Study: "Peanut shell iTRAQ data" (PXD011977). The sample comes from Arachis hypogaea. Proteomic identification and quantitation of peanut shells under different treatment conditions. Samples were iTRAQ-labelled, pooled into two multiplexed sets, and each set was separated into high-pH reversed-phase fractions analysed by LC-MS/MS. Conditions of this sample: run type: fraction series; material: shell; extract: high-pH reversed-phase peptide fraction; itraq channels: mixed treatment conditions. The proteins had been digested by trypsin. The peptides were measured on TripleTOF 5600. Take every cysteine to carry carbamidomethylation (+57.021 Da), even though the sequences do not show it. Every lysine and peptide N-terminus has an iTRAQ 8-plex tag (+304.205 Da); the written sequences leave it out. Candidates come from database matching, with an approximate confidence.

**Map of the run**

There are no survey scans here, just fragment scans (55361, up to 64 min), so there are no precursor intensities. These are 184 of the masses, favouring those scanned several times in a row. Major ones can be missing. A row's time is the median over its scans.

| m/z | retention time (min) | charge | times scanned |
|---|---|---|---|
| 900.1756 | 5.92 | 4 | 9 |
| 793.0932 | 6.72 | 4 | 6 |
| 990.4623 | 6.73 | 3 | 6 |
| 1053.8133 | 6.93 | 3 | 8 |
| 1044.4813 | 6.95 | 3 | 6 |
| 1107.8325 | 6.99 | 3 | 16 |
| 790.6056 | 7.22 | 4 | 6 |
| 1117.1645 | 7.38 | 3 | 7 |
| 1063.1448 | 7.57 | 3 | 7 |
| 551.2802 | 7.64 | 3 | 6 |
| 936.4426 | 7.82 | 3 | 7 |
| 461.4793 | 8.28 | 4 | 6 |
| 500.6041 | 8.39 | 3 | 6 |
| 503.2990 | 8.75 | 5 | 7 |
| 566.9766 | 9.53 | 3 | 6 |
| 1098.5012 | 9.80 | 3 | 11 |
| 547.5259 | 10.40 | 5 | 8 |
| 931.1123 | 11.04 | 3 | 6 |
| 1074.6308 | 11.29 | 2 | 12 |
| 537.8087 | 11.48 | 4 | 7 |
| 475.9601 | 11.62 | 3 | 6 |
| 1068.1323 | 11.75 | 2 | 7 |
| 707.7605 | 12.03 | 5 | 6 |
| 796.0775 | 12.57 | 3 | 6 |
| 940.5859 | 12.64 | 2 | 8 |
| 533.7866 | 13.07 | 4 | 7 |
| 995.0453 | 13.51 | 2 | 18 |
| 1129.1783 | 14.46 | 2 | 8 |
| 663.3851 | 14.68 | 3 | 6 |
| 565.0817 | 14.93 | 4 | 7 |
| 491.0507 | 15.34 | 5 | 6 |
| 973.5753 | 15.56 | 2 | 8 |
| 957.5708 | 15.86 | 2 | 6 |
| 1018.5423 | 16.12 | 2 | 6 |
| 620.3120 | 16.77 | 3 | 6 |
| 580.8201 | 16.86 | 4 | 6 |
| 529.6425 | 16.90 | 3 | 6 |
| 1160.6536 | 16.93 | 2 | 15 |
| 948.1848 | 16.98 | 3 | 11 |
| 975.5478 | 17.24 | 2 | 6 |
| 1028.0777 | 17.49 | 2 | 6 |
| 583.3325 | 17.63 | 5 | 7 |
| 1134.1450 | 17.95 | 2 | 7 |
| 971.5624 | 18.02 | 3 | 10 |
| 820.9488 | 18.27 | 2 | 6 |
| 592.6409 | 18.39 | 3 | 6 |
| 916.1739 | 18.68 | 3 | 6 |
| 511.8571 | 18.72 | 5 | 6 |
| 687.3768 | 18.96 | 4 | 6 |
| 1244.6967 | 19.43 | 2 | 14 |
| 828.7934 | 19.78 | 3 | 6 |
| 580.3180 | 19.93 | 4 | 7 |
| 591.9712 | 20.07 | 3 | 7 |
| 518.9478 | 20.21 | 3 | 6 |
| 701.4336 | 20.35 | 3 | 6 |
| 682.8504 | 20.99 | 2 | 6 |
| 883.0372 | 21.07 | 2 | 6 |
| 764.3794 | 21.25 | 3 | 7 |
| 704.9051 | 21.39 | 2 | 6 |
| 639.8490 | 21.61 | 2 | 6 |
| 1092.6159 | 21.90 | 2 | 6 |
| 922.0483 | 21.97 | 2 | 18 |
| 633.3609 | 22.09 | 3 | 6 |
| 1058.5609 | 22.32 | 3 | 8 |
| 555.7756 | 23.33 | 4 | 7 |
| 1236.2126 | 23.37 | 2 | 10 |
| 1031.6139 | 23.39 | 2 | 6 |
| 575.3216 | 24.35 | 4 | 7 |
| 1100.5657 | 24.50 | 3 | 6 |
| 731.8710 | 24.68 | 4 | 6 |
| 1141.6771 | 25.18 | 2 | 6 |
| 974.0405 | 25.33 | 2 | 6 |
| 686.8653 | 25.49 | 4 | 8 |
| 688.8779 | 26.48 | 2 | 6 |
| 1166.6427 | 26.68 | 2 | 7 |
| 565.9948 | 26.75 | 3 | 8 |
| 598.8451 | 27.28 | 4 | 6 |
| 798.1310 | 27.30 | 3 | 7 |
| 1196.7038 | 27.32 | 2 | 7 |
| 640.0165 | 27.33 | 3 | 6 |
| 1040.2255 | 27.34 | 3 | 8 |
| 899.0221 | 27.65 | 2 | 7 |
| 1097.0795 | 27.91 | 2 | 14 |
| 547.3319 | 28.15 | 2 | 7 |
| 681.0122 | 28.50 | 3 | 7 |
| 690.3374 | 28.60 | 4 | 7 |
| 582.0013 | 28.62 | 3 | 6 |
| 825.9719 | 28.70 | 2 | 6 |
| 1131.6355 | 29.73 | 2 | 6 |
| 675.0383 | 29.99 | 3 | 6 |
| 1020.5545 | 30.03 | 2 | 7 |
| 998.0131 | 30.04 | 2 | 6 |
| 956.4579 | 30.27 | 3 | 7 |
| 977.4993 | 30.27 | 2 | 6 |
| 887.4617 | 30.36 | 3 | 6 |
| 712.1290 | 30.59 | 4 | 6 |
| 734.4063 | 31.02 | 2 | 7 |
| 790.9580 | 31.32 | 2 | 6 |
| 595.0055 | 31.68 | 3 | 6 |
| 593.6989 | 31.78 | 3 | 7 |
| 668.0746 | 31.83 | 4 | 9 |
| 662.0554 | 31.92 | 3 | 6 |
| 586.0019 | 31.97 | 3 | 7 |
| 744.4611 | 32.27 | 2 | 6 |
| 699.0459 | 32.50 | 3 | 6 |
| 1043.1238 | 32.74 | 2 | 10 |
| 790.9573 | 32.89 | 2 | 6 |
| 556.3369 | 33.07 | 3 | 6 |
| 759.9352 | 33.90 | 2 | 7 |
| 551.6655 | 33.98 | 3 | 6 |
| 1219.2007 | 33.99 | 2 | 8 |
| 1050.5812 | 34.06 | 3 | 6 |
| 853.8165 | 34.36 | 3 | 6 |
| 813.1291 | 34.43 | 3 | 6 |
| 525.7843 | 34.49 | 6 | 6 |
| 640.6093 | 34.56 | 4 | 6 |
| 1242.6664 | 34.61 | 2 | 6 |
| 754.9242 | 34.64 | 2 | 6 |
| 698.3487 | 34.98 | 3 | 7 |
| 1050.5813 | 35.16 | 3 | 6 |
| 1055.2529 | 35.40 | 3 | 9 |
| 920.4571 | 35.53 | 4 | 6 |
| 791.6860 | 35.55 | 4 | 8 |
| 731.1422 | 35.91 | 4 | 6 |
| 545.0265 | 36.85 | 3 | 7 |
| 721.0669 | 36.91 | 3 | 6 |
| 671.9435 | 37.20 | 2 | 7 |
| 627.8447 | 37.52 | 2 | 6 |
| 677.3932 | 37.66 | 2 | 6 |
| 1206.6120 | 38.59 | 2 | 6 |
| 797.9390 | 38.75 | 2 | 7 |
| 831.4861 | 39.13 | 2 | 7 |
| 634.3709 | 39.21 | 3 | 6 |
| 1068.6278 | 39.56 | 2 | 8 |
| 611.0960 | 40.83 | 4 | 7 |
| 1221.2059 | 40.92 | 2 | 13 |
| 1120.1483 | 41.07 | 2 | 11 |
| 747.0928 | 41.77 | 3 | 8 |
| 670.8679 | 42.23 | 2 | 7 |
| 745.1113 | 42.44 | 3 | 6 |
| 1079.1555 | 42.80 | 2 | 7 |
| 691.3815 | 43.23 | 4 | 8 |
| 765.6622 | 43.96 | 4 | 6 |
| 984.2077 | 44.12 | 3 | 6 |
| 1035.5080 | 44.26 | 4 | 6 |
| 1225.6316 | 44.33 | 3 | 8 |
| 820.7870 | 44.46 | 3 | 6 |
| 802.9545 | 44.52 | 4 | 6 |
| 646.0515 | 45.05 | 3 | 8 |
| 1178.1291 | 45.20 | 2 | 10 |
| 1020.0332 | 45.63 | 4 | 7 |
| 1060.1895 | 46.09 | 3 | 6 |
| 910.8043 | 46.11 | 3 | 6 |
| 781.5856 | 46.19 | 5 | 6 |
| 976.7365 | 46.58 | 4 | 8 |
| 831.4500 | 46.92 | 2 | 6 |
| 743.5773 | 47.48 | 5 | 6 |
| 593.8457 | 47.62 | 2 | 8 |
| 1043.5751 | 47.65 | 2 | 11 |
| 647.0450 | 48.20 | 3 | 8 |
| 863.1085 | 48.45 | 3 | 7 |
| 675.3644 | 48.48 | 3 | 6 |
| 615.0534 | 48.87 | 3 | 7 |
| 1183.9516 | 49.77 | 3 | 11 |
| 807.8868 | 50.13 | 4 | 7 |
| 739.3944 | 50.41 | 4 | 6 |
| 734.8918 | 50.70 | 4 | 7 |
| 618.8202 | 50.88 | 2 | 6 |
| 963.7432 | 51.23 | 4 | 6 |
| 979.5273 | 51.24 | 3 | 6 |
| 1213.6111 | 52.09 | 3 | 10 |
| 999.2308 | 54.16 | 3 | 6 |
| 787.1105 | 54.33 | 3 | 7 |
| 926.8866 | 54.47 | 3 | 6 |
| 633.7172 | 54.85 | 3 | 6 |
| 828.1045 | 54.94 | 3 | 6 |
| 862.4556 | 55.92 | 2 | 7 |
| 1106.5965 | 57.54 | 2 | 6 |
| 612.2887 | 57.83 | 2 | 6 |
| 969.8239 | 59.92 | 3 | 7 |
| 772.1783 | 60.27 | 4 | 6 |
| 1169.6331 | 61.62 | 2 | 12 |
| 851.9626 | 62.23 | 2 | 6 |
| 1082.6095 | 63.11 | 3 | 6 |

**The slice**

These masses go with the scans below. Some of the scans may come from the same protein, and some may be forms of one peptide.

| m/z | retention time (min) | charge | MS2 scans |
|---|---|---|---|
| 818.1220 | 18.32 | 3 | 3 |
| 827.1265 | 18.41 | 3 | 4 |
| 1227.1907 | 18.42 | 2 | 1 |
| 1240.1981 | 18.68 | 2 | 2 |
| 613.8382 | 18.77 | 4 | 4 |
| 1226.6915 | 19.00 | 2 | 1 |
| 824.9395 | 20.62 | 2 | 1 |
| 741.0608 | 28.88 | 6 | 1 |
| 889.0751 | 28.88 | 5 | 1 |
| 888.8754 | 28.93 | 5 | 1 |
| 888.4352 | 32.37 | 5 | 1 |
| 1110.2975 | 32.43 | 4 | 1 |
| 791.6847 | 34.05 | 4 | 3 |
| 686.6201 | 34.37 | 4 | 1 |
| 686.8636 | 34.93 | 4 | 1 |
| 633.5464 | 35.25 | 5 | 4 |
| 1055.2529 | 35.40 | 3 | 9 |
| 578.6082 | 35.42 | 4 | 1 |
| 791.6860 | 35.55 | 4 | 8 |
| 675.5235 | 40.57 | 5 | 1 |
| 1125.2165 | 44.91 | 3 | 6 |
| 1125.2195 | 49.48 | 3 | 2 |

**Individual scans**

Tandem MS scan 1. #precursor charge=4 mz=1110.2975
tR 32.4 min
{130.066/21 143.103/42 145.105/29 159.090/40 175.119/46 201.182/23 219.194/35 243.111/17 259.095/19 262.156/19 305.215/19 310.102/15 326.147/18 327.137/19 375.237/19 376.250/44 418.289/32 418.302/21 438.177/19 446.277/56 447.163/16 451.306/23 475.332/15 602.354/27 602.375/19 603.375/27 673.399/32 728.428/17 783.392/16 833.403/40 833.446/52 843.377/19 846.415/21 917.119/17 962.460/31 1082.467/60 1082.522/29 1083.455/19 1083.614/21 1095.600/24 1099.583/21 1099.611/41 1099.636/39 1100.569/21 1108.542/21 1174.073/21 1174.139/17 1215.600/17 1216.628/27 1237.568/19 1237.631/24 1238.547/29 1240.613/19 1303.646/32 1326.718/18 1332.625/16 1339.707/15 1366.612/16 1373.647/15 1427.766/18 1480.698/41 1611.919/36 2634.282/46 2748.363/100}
Assignment: LNAQRPDNRIESEGGYIETWNPNNQEFQCAGVALSR (90%)
Protein: Iso-Ara h3 (Q0GM57)
Identified fragments: 159.090 immonium W, 175.119 y1, 262.156 y2, 305.215 whole tag, 326.147 internal-NPN, 375.237 y3, 418.302 b1, 446.277 y4, 602.354 y6, 603.375 b3, 673.399 y7, 833.446 y8, 1099.611 b7, 1100.569 b17-18^2+, 1108.542 y10, 1215.600 b19-18^2+, 1611.919 b11, 2634.282 b20, 2748.363 b21

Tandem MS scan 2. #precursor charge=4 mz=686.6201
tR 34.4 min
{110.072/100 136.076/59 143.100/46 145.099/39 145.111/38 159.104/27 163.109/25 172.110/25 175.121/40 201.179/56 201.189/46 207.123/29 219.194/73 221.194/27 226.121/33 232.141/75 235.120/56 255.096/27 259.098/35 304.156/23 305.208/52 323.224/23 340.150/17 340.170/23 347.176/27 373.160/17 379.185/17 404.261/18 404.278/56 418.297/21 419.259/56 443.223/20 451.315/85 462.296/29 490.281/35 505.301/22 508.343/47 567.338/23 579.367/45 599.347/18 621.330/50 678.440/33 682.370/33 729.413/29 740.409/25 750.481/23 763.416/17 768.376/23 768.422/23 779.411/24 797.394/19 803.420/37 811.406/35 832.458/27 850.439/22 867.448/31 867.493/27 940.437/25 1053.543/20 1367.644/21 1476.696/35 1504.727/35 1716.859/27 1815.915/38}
Assignment: NAMFVPHYTLNAHTIVVALN[Deamidated]GR (35%)
Protein: Iso-Ara h3 (Q0GM57), if the peptide is right
Identified fragments: 110.072 immonium H, 136.076 immonium Y, 175.121 y1, 232.141 y2, 419.259 b1, 443.223 y4-17, 462.296 a2, 621.330 b3, 682.370 parent-17^4+, 729.413 y7, 740.409 y14^2+, 850.439 b5-17, 1053.543 y19-17^2+

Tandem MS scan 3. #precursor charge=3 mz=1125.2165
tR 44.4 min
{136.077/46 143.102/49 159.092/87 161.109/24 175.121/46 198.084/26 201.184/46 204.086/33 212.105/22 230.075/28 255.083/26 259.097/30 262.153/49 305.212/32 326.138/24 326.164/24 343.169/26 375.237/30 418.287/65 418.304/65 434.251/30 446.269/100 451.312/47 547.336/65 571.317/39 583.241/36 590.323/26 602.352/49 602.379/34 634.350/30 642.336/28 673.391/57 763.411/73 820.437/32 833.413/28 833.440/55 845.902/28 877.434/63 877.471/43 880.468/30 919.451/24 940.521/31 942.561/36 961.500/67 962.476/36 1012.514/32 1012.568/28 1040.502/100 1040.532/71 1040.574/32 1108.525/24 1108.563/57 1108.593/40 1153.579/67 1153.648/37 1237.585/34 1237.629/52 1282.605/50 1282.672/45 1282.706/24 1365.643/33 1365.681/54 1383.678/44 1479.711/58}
Against scan 1, the neutral mass is about 1064.53 Da lighter. Shared peaks include scan 1's y1, y2, y3, y4, y6, y7, y8 and y10.
Assignment: IESEGGYIETWNPNNQEFQCAGVALSR (99%)
Protein: Iso-Ara h3 (Q0GM57)
Identified fragments: 136.077 immonium Y, 159.092 immonium W, 175.121 y1, 212.105 internal-NP, 262.153 y2, 305.212 whole tag, 375.237 y3, 418.304 b1, 446.269 y4, 547.336 b2, 602.352 y6, 673.391 y7, 763.411 b4, 820.437 b5, 833.440 y8, 845.902 y15^2+, 877.471 b6, 961.500 y9, 1040.532 b7, 1108.563 y10, 1237.585 y11, 1282.672 b9, 1365.643 y12, 1365.681 b10-18, 1383.678 b10, 1479.711 y13

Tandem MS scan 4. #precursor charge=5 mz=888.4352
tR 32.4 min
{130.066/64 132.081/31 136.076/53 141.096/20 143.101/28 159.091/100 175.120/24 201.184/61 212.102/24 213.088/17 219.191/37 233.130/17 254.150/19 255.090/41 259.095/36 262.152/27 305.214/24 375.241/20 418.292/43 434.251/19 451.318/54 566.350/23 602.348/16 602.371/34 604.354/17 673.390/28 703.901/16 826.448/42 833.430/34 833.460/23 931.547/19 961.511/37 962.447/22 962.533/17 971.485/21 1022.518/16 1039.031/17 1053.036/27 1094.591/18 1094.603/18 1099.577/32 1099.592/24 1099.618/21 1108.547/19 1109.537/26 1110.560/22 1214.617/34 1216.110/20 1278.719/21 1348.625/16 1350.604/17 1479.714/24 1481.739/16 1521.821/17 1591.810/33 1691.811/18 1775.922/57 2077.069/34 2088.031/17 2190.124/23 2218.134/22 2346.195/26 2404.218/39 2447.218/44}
The same neutral mass as scan 1, in a different charge state and at about the same time. Shared peaks include scan 1's b1, b7, y1, y2, y3, y7, y8 and y10.
Assignment: LNAQRPDNRIESEGGYIETWNPNNQEFQCAGVALSR (90%)
Protein: Iso-Ara h3 (Q0GM57)
Identified fragments: 136.076 immonium Y, 159.091 immonium W, 175.120 y1, 262.152 y2, 305.214 whole tag, 375.241 y3, 418.292 b1, 602.371 y6, 673.390 y7, 833.430 y8, 1053.036 b16^2+, 1099.618 b7, 1108.547 y10, 1216.110 b19-17^2+, 1348.625 y12-17, 1479.714 y13, 2088.031 b16-17, 2218.134 b17

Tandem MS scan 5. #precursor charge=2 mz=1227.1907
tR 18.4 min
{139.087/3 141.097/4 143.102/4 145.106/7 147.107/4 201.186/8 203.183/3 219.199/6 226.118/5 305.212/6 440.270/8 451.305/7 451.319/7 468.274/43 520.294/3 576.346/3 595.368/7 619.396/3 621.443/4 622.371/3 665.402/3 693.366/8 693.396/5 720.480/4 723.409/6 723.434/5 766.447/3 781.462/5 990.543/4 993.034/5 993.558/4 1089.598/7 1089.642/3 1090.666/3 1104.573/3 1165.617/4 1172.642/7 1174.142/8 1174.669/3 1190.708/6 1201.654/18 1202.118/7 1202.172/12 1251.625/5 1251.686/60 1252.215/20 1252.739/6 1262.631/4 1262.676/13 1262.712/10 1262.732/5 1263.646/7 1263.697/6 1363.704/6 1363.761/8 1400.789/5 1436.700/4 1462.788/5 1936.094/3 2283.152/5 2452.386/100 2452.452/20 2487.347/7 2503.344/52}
Assignment: YPQPSLVTPPESASVGSK isolated at M+1 (99%)
Protein: Glutathione S-transferase (Ahy_B09g099553, A0A444XU46)
Identified fragments: 305.212 whole tag, 440.270 a1, 451.319 y1, 468.274 b1, 595.368 y3, 665.402 a3, 693.396 b3, 781.462 y5, 990.543 b6, 993.034 y17^2+, 1089.642 b7, 1165.617 y9, 1172.642 b8-18, 1262.676 y10, 1363.761 y11, 1462.788 y12

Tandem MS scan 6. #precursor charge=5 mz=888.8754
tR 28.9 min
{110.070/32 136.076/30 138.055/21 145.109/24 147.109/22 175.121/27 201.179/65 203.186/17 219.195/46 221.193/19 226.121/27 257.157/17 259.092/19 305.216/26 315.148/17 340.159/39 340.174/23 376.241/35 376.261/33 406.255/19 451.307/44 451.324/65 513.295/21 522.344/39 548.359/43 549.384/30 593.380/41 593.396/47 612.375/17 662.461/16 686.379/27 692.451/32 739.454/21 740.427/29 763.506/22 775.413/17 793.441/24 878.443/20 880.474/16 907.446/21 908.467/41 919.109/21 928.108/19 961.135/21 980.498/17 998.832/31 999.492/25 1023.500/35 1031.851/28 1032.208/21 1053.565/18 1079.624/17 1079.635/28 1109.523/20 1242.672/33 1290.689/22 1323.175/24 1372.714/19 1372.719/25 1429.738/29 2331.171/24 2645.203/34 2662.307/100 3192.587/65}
Assignment: AHVQVVDSNGNRVYDEELQEGHVLVVPQNFAVAAK (60%)
Protein: Iso-Ara h3 (Q0GM57), if the peptide is right
Identified fragments: 110.070 immonium H, 136.076 immonium Y, 257.157 b2^2+, 451.324 y1, 593.396 y3, 612.375 b3, 692.451 y4, 740.427 b4, 763.506 y5, 1290.689 y21-17^2+

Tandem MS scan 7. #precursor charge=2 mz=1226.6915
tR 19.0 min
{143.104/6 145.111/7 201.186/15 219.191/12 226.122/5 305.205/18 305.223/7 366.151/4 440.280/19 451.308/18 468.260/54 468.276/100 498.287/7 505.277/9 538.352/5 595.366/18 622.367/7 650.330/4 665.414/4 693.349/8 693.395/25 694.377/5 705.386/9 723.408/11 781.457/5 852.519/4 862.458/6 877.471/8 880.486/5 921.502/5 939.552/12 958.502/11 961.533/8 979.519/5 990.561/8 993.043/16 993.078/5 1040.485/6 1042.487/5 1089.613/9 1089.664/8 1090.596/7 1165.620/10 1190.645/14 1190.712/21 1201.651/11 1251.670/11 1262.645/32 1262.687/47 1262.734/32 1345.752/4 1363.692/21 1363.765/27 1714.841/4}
Assignment: YPQPSLVTPPESASVGSK (99%)
Protein: Glutathione S-transferase (Ahy_B09g099553, A0A444XU46)
Identified fragments: 440.280 a1, 468.276 b1, 538.352 y2, 595.366 y3, 693.395 b3, 781.457 y5, 852.519 y6, 877.471 b5, 880.486 y15^2+, 939.552 y7, 990.561 b6, 993.043 y17^2+, 1089.613 b7, 1165.620 y9, 1262.687 y10, 1345.752 y11-18

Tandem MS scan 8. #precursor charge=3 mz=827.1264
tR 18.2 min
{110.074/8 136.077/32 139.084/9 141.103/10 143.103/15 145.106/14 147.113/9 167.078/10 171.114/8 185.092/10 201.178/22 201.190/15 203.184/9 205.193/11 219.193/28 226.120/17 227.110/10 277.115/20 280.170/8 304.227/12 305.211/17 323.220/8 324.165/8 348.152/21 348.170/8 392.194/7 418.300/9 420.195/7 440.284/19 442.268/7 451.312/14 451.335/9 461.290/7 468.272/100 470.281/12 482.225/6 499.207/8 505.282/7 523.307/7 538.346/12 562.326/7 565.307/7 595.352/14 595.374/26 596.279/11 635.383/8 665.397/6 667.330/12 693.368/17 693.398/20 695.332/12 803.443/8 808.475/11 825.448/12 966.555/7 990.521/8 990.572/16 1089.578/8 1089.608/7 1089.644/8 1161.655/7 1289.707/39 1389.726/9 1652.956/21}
Assignment: YPQPSLVTPPESANVGSK (99%)
Protein: a variant or close relative of Glutathione S-transferase (Ahy_B09g099553, A0A444XU46)
Identified fragments: 136.077 immonium Y, 305.211 whole tag, 440.284 a1, 451.312 y1, 468.272 b1, 482.225 internal-PPESA, 538.346 y2, 595.374 y3, 665.397 a3, 693.398 b3, 808.475 y5, 966.555 y7, 990.572 b6, 1089.608 b7, 1289.707 y10

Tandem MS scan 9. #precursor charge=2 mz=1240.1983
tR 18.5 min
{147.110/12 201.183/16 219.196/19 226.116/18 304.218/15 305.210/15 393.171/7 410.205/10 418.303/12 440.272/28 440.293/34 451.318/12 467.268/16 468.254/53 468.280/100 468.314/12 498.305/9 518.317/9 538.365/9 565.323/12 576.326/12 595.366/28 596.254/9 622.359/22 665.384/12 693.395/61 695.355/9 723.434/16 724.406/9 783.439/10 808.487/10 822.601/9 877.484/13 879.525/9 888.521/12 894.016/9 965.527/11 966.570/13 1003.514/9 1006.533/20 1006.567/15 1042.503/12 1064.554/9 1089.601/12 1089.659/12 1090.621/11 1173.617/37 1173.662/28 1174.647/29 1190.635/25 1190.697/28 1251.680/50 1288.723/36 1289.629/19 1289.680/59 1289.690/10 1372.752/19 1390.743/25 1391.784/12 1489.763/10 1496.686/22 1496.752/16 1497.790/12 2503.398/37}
The same neutral mass as scan 8, in a different charge state and at about the same time. The peaks in common include scan 8's b1, b3, y1, y3, y5, y7 and y10.
Assignment: YPQPSLVTPPESANVGSK (99%)
Protein: a variant or close relative of Glutathione S-transferase (Ahy_B09g099553, A0A444XU46)
Identified fragments: 410.205 internal-PQPS, 451.318 y1, 468.280 b1, 565.323 b2, 595.366 y3, 622.359 internal-PQPSLV, 665.384 a3, 693.395 b3, 808.487 y5, 877.484 b5, 879.525 y6, 894.016 y15^2+, 966.570 y7, 1006.567 y17^2+, 1173.662 b8-17, 1174.647 y9-18, 1190.697 b8, 1289.690 y10, 1372.752 y11-18, 1390.743 y11

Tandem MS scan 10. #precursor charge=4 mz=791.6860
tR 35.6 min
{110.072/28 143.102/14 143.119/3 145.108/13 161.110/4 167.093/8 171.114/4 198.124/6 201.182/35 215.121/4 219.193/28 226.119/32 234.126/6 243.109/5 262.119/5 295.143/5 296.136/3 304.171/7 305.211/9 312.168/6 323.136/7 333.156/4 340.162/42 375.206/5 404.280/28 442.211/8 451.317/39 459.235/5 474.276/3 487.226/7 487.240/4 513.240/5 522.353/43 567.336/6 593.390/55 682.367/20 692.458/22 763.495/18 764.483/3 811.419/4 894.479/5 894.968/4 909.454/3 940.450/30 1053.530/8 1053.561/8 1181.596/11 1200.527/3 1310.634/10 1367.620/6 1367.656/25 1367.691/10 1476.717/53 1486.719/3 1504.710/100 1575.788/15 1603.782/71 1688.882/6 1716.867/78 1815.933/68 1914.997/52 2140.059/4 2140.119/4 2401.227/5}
Assignment: VYDEELQEGHVLVVPQNFAVAAK (99%)
Protein: Iso-Ara h3 (Q0GM57)
Identified fragments: 110.072 immonium H, 143.119 internal-AV-28, 171.114 internal-AV, 198.124 internal-PQ-28, 226.119 internal-PQ, 243.109 internal-QN, 262.119 internal-NF, 305.211 whole tag, 333.156 internal-NFA, 340.162 internal-PQN, 404.280 b1, 451.317 y1, 487.226 internal-PQNF, 522.353 y2, 567.336 b2, 593.390 y3, 682.367 b3, 692.458 y4, 763.495 y5, 811.419 b4, 940.450 b5, 1053.530 b6, 1181.596 b7, 1310.634 b8, 1367.656 b9, 1476.717 a10, 1504.710 b10, 1575.788 a11, 1603.782 b11, 1688.882 a12, 1716.867 b12, 1815.933 b13, 1914.997 b14, 2140.119 b16, 2401.227 b18

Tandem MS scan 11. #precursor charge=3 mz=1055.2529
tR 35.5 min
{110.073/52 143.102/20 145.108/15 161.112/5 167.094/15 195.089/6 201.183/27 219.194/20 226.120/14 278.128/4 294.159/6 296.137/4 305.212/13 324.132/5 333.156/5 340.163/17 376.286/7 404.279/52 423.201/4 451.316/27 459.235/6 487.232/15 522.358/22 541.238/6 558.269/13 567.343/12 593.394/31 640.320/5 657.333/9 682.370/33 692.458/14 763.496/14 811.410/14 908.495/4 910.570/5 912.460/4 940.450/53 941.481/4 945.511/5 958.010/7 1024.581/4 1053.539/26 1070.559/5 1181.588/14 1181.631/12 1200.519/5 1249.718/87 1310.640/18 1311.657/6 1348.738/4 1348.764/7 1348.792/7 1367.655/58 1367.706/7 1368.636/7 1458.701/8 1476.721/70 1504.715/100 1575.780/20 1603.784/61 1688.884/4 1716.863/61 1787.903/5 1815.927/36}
Same neutral mass as scan 10, at another charge and at about the same time. The peaks in common include scan 10's b11, b12, b13, y1, y2, y3, y4 and y5.
Assignment: VYDEELQEGHVLVVPQNFAVAAK (99%)
Protein: Iso-Ara h3 (Q0GM57)
Identified fragments: 110.073 immonium H, 305.212 whole tag, 324.132 internal-EGH, 333.156 internal-NFA, 340.163 internal-PQN, 376.286 a1, 404.279 b1, 451.316 y1, 522.358 y2, 558.269 internal-PQNFA, 567.343 b2, 593.394 y3, 657.333 internal-PQNFAV, 682.370 b3, 692.458 y4, 763.496 y5, 811.410 b4, 910.570 y6, 912.460 a5, 940.450 b5, 958.010 b14^2+, 1053.539 b6, 1070.559 b16^2+, 1181.588 b7, 1249.718 y9, 1310.640 b8, 1348.792 y10, 1367.655 b9, 1476.721 a10, 1504.715 b10, 1575.780 a11, 1603.784 b11, 1688.884 a12, 1716.863 b12, 1815.927 b13

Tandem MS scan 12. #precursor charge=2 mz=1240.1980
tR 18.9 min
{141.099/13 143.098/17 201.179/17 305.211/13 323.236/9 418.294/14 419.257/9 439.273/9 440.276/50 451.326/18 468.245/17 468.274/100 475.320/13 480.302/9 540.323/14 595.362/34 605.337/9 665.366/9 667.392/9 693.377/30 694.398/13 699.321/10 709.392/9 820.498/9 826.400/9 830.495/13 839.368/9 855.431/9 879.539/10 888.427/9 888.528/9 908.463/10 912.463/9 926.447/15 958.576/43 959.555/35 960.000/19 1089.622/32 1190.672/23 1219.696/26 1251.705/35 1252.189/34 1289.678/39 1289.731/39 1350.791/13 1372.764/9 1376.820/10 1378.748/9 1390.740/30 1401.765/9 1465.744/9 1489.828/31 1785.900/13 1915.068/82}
The same precursor as scan 9 and at about the same time. The peaks in common include that scan's b1, b8, y1, y3, y10 and y11.
Assignment: YPQPSLVTPPESANVGSK (99%)
Protein: a variant or close relative of Glutathione S-transferase (Ahy_B09g099553, A0A444XU46)
Identified fragments: 305.211 whole tag, 440.276 a1, 451.326 y1, 468.274 b1, 595.362 y3, 693.377 b3, 1089.622 b7, 1190.672 b8, 1289.678 y10, 1372.764 y11-18, 1390.740 y11, 1489.828 y12, 1785.900 b14, 1915.068 y16

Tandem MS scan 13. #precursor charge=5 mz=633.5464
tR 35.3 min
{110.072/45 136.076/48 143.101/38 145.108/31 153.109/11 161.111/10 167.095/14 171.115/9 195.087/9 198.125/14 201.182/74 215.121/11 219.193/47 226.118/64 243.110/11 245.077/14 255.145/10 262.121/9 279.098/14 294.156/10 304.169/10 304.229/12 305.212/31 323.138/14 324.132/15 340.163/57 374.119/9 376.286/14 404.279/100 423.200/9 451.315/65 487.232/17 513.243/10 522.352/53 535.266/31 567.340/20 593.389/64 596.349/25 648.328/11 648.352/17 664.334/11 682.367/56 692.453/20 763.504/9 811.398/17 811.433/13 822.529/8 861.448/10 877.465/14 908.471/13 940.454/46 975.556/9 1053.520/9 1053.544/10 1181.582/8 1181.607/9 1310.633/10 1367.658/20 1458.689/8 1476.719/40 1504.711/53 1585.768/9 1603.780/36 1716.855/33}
The same neutral mass as scan 10, at another charge and at about the same time. Recurring here: scan 10's b9, b10, b11, b12, y1, y2, y3 and y4.
Assignment: VYDEELQEGHVLVVPQNFAVAAK (99%)
Protein: Iso-Ara h3 (Q0GM57)
Identified fragments: 110.072 immonium H, 136.076 immonium Y, 195.087 internal-GH, 226.118 internal-PQ, 245.077 internal-DE, 279.098 internal-YD, 294.156 internal-GHV, 305.212 whole tag, 374.119 internal-DEE, 376.286 a1, 404.279 b1, 451.315 y1, 522.352 y2, 567.340 b2, 593.389 y3, 682.367 b3, 692.453 y4, 908.471 b13^2+, 940.454 b5, 1053.544 b6, 1181.582 b7, 1310.633 b8, 1367.658 b9, 1476.719 a10, 1504.711 b10, 1585.768 b11-18, 1603.780 b11, 1716.855 b12

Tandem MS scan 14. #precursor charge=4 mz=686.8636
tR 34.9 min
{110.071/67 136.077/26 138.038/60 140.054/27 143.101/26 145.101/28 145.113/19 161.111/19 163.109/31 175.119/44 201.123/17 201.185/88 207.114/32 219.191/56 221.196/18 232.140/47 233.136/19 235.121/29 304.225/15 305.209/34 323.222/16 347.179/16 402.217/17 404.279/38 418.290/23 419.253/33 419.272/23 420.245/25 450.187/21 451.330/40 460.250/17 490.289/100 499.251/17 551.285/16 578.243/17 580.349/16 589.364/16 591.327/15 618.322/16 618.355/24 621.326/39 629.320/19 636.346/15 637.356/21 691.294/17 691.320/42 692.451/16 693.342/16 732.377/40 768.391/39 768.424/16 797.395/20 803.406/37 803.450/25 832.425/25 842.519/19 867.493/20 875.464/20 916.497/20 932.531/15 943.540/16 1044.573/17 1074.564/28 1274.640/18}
Assignment: NAMFVPHYTLNAHTIVVALN[Deamidated]GR isolated at M+1 (50%) / NAMFVPHYTLN[Deamidated]AHTIVVALN[Deamidated]GR (35%)
Protein: Iso-Ara h3 (Q0GM57)
Identified fragments for the leading candidate: 110.071 immonium H, 136.077 immonium Y, 175.119 y1, 232.140 y2, 305.209 whole tag, 419.253 b1, 460.250 y4, 490.289 b2, 551.285 b7^2+, 621.326 b3, 768.391 b4, 832.425 b12^2+, 842.519 y8, 943.540 y9

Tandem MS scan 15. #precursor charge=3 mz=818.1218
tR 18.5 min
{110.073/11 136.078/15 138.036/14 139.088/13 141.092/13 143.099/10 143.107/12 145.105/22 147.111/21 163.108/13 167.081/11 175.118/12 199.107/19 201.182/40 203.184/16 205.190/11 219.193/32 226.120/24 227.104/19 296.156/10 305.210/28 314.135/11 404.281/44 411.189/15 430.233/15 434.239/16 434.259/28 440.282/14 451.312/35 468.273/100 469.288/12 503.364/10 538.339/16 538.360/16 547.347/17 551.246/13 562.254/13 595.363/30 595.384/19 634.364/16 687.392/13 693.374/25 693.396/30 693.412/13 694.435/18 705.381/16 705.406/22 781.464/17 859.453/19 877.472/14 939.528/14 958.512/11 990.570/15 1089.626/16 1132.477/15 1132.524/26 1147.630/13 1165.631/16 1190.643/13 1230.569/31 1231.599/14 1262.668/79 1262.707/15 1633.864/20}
Same neutral mass as scan 7, in a different charge state. Shared peaks include that scan's b5, b6, b7, y2, y3, y5, y9 and y10.
Assignment: YPQPSLVTPPESASVGSK (99%)
Protein: Glutathione S-transferase (Ahy_B09g099553, A0A444XU46)
Identified fragments: 136.078 immonium Y, 305.210 whole tag, 314.135 internal-PES, 440.282 a1, 451.312 y1, 468.273 b1, 538.360 y2, 595.363 y3, 693.396 b3, 694.435 y4, 781.464 y5, 859.453 b5-18, 877.472 b5, 939.528 y7, 990.570 b6, 1089.626 b7, 1147.630 y9-18, 1165.631 y9, 1262.707 y10

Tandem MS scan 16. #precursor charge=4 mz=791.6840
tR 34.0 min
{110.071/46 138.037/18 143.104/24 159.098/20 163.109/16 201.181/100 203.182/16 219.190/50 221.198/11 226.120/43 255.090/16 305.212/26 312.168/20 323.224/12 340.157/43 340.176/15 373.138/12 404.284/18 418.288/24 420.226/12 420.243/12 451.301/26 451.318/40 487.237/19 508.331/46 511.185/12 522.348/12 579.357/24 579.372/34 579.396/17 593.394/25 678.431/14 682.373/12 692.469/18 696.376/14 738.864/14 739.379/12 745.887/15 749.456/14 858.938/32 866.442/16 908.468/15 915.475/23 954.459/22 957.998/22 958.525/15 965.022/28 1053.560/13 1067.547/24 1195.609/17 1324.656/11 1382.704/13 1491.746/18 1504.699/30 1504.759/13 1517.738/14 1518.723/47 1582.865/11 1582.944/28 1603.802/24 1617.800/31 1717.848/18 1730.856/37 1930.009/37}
Same precursor as scan 10, but 2 min earlier. The peaks in common include that scan's b1, b3, b10, b11, y1, y2, y3 and y4.
Assignment: VYDEELQEGHVLVVPQNFAVAAK (99%)
Protein: Iso-Ara h3 (Q0GM57)
Identified fragments: 110.071 immonium H, 305.212 whole tag, 404.284 b1, 451.318 y1, 522.348 y2, 593.394 y3, 682.373 b3, 692.469 y4, 858.938 b12^2+, 908.468 b13^2+, 957.998 b14^2+, 1053.560 b6, 1504.699 b10, 1603.802 b11

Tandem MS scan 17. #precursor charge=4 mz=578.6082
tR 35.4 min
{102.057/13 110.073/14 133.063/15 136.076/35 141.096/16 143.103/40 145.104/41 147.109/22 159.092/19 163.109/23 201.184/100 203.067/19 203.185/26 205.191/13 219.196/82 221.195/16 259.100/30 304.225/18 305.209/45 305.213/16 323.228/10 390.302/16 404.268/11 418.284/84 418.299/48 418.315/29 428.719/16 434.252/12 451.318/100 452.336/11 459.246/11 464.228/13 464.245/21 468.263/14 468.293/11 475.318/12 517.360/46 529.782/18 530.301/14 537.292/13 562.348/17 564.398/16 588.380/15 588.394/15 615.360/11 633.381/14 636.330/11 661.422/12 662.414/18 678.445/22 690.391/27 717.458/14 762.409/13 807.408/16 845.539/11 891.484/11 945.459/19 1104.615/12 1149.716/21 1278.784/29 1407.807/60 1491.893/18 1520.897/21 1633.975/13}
Assignment: LVAEKEELLNLK (99%)
Protein: GrpE protein homolog (Ahy_A07g031245, A0A445C3C5)
Identified fragments: 305.209 whole tag, 390.302 a1, 418.299 b1, 451.318 y1, 517.360 b2, 564.398 y2, 588.394 b3, 633.381 internal-AEK, 661.422 y3-17, 678.445 y3, 717.458 b4, 1149.716 b5, 1278.784 b6, 1407.807 b7, 1520.897 b8, 1633.975 b9

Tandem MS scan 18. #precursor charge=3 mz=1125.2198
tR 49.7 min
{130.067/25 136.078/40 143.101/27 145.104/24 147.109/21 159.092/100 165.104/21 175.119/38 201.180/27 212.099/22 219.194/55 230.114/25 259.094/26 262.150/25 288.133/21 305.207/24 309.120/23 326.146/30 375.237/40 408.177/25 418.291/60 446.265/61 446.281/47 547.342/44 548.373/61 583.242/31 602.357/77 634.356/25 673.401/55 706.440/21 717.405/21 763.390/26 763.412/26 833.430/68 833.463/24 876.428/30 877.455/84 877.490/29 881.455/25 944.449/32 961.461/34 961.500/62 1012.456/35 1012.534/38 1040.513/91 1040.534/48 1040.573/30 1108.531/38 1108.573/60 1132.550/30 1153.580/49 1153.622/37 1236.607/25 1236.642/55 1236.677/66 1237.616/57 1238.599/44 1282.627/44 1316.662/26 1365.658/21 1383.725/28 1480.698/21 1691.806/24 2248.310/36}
Same precursor as scan 3, but 5 min later. Recurring here: scan 3's y3, y4, y6, y7, y8, y9, y10 and y12.
Assignment: IESEGGYIETWNPNNQEFQCAGVALSR (99%)
Protein: Iso-Ara h3 (Q0GM57)
Identified fragments: 136.078 immonium Y, 159.092 immonium W, 175.119 y1, 262.150 y2, 288.133 internal-TW, 326.146 internal-NPN, 375.237 y3, 418.291 b1, 446.265 y4, 547.342 b2, 602.357 y6, 673.401 y7, 763.412 b4, 833.430 y8, 877.455 b6, 944.449 y9-17, 961.500 y9, 1040.513 b7, 1108.573 y10, 1153.622 b8, 1237.616 y11, 1282.627 b9, 1365.658 y12

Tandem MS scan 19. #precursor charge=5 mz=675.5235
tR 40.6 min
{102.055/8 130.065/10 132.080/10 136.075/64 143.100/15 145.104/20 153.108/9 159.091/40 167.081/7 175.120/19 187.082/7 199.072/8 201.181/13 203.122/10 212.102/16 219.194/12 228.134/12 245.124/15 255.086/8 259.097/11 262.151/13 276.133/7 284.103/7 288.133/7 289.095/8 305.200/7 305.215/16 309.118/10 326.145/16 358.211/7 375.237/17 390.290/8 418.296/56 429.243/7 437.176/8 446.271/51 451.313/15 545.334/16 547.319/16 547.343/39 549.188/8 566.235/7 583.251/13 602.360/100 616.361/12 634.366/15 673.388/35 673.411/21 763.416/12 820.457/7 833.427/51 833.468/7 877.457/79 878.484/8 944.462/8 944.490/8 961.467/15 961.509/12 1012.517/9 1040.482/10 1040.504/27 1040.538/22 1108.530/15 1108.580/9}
The same neutral mass as scan 3, at another charge, but 4 min earlier. The peaks in common include that scan's b6, y1, y2, y3, y4, y6, y7 and y8.
Assignment: IESEGGYIETWNPNNQEFQCAGVALSR (99%)
Protein: Iso-Ara h3 (Q0GM57)
Identified fragments: 102.055 immonium E, 136.075 immonium Y, 159.091 immonium W, 175.120 y1, 212.102 internal-NP, 228.134 internal-AGV, 245.124 y2-17, 262.151 y2, 276.133 internal-FQ, 288.133 internal-TW, 289.095 internal-QC, 326.145 internal-NPN, 358.211 y3-17, 375.237 y3, 418.296 b1, 429.243 y4-17, 446.271 y4, 545.334 y5, 547.343 b2, 602.360 y6, 616.361 b3-18, 634.366 b3, 673.388 y7, 763.416 b4, 833.427 y8, 877.457 b6, 944.462 y9-17, 1012.517 a7, 1040.504 b7

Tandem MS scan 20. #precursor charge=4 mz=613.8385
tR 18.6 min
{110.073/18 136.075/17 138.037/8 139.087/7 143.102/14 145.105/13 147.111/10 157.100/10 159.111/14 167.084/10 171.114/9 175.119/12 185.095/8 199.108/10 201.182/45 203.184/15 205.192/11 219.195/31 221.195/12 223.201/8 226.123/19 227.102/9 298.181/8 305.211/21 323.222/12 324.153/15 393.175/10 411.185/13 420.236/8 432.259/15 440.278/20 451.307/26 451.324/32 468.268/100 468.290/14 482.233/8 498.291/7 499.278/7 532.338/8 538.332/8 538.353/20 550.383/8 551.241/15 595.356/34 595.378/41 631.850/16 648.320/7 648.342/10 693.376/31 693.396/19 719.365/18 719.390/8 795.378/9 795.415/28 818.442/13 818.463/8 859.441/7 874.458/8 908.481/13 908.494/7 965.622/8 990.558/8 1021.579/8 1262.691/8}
Same neutral mass as scan 15, in a different charge state and at about the same time. Shared peaks include scan 15's b1, b3, b6, y2, y3 and y10.
Assignment: YPQPSLVTPPESASVGSK (90%)
Protein: Glutathione S-transferase (Ahy_B09g099553, A0A444XU46)
Identified fragments: 136.075 immonium Y, 305.211 whole tag, 440.278 a1, 451.324 y1, 468.268 b1, 498.291 internal-PSLVT, 538.353 y2, 595.378 y3, 631.850 y10^2+, 693.396 b3, 990.558 b6, 1262.691 y10

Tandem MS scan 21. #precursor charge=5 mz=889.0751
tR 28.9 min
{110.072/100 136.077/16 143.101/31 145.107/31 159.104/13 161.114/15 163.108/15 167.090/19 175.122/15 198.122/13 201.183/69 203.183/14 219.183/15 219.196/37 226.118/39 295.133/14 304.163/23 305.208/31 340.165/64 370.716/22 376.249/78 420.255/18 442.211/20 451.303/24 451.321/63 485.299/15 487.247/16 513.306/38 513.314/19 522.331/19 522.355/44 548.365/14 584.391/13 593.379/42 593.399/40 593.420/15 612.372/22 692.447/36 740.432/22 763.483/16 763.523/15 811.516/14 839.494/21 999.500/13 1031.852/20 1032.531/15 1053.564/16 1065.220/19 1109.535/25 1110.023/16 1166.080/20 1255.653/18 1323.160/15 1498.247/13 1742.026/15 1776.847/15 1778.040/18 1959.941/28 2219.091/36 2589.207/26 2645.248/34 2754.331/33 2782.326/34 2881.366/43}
Relative to scan 11, the neutral mass is about 1277.60 Da heavier. Recurring here: that scan's y1, y2, y3, y4 and y5. Shifted by that mass: that scan's b9 to 2645.248 (b21 here), b10 to 2782.326 (b22 here), b11 to 2881.366 (b23 here).
Assignment: AHVQVVDSN[Deamidated]GNRVYDEELQEGHVLVVPQNFAVAAK (90%)
Protein: Iso-Ara h3 (Q0GM57)
Identified fragments: 110.072 immonium H, 136.077 immonium Y, 198.122 internal-PQ-28, 226.118 internal-PQ, 370.716 b4^2+, 376.249 b1, 420.255 b5^2+, 451.321 y1, 513.306 b2, 522.355 y2, 584.391 a3, 593.399 y3, 612.372 b3, 692.447 y4, 740.432 b4, 763.483 y5, 839.494 b5, 1031.852 b25^3+, 1109.535 b17^2+, 1166.080 b18^2+, 1255.653 b9, 1323.160 b21^2+, 2645.248 b21, 2754.331 a22, 2782.326 b22, 2881.366 b23

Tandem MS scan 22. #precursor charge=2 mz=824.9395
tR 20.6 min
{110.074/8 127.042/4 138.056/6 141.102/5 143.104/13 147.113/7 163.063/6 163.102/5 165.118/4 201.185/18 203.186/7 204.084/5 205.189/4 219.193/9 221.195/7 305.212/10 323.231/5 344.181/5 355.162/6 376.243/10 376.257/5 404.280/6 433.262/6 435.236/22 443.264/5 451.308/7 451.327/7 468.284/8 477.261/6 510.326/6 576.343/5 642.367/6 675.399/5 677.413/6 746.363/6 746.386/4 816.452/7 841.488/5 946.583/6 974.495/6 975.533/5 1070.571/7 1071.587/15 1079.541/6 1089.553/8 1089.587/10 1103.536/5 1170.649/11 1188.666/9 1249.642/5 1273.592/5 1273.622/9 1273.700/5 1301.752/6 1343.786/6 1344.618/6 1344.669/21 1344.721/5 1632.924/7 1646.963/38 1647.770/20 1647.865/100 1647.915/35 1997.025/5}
Assignment: AGIELDEEELAR (90%)
Protein: EF-hand domain-containing protein (Ahy_B03g063849, A0A444ZYK3)
Identified fragments: 305.212 whole tag, 376.243 b1, 675.399 b4, 746.363 y6, 974.495 y8, 1103.536 y9, 1273.622 y11

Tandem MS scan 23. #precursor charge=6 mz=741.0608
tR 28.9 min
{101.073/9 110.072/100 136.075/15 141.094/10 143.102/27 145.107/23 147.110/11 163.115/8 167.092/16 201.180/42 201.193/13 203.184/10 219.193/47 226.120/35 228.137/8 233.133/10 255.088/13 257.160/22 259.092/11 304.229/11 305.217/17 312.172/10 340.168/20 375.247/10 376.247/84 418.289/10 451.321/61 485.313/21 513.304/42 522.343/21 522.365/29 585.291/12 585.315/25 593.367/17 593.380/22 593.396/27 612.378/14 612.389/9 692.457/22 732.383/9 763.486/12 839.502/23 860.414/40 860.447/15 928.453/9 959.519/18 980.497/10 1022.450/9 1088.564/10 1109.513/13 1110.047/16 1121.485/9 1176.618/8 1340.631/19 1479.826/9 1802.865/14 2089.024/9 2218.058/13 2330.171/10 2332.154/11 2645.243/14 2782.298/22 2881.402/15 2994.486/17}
The same neutral mass as scan 21, in a different charge state and at about the same time. Shared peaks include that scan's b21, b22, b23, y1, y2, y3, y4 and y5.
Assignment: AHVQVVDSN[Deamidated]GNRVYDEELQEGHVLVVPQNFAVAAK (70%) / AHVQVVDSNGN[Deamidated]RVYDEELQEGHVLVVPQNFAVAAK (10%)
Protein: Iso-Ara h3 (Q0GM57), if the peptide is right
Identified fragments for the leading candidate: 110.072 immonium H, 136.075 immonium Y, 226.120 internal-PQ, 257.160 b2^2+, 259.092 internal-EE, 376.247 b1, 451.321 y1, 485.313 a2, 513.304 b2, 522.365 y2, 593.396 y3, 612.378 b3, 692.457 y4, 763.486 y5, 839.502 b5, 980.497 b15^2+, 2089.024 b16, 2218.058 b17, 2645.243 b21, 2782.298 b22, 2881.402 b23, 2994.486 b24

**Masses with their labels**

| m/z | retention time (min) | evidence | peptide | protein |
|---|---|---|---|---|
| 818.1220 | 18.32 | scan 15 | YPQPSLVTPPESASVGSK | Glutathione S-transferase (A0A444XU46) |
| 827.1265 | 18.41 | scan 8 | YPQPSLVTPPESANVGSK | a variant or close relative of Glutathione S-transferase (A0A444XU46) |
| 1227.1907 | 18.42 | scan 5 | YPQPSLVTPPESASVGSK isolated at M+1 | Glutathione S-transferase (A0A444XU46) |
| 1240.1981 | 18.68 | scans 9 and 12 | YPQPSLVTPPESANVGSK | a variant or close relative of Glutathione S-transferase (A0A444XU46) |
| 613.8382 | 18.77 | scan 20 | YPQPSLVTPPESASVGSK | Glutathione S-transferase (A0A444XU46) |
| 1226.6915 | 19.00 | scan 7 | YPQPSLVTPPESASVGSK | Glutathione S-transferase (A0A444XU46) |
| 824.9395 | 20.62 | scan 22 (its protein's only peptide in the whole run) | AGIELDEEELAR | EF-hand domain-containing protein (A0A444ZYK3) (rests on one peptide) |
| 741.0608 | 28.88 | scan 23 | AHVQVVDSN[Deamidated]GNRVYDEELQEGHVLVVPQNFAVAAK (uncertain) | Iso-Ara h3 (Q0GM57), if the peptide is right |
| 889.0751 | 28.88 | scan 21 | AHVQVVDSN[Deamidated]GNRVYDEELQEGHVLVVPQNFAVAAK | Iso-Ara h3 (Q0GM57) |
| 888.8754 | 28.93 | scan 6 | AHVQVVDSNGNRVYDEELQEGHVLVVPQNFAVAAK (uncertain) | Iso-Ara h3 (Q0GM57), if the peptide is right |
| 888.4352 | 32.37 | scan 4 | LNAQRPDNRIESEGGYIETWNPNNQEFQCAGVALSR | Iso-Ara h3 (Q0GM57) |
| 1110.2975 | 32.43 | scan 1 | LNAQRPDNRIESEGGYIETWNPNNQEFQCAGVALSR | Iso-Ara h3 (Q0GM57) |
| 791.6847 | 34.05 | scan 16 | VYDEELQEGHVLVVPQNFAVAAK | Iso-Ara h3 (Q0GM57) |
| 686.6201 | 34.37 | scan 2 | NAMFVPHYTLNAHTIVVALN[Deamidated]GR (only a guess) | Iso-Ara h3 (Q0GM57), if the peptide is right |
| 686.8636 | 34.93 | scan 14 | NAMFVPHYTLNAHTIVVALN[Deamidated]GR isolated at M+1 (uncertain) | Iso-Ara h3 (Q0GM57) |
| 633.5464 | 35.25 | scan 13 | VYDEELQEGHVLVVPQNFAVAAK | Iso-Ara h3 (Q0GM57) |
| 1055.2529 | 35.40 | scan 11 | VYDEELQEGHVLVVPQNFAVAAK | Iso-Ara h3 (Q0GM57) |
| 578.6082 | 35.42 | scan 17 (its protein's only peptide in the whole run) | LVAEKEELLNLK | GrpE protein homolog (A0A445C3C5) (rests on one peptide) |
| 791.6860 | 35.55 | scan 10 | VYDEELQEGHVLVVPQNFAVAAK | Iso-Ara h3 (Q0GM57) |
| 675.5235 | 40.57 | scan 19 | IESEGGYIETWNPNNQEFQCAGVALSR | Iso-Ara h3 (Q0GM57) |
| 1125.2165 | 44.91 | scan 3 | IESEGGYIETWNPNNQEFQCAGVALSR | Iso-Ara h3 (Q0GM57) |
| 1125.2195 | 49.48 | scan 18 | IESEGGYIETWNPNNQEFQCAGVALSR | Iso-Ara h3 (Q0GM57) |

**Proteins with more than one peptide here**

- Scans 1, 3, 4, 10, 11, 13, 14, 16, 18, 19 and 21: 5 peptides of Iso-Ara h3 (Q0GM57). These scans cover residues 37-72 and 383-439 of its 512 residues. Scans 2, 6 and 23 may belong here too.
- Scans 5, 7, 8, 9, 12, 15 and 20: 2 peptides of Glutathione S-transferase (Ahy_B09g099553, A0A444XU46) or of its close relatives.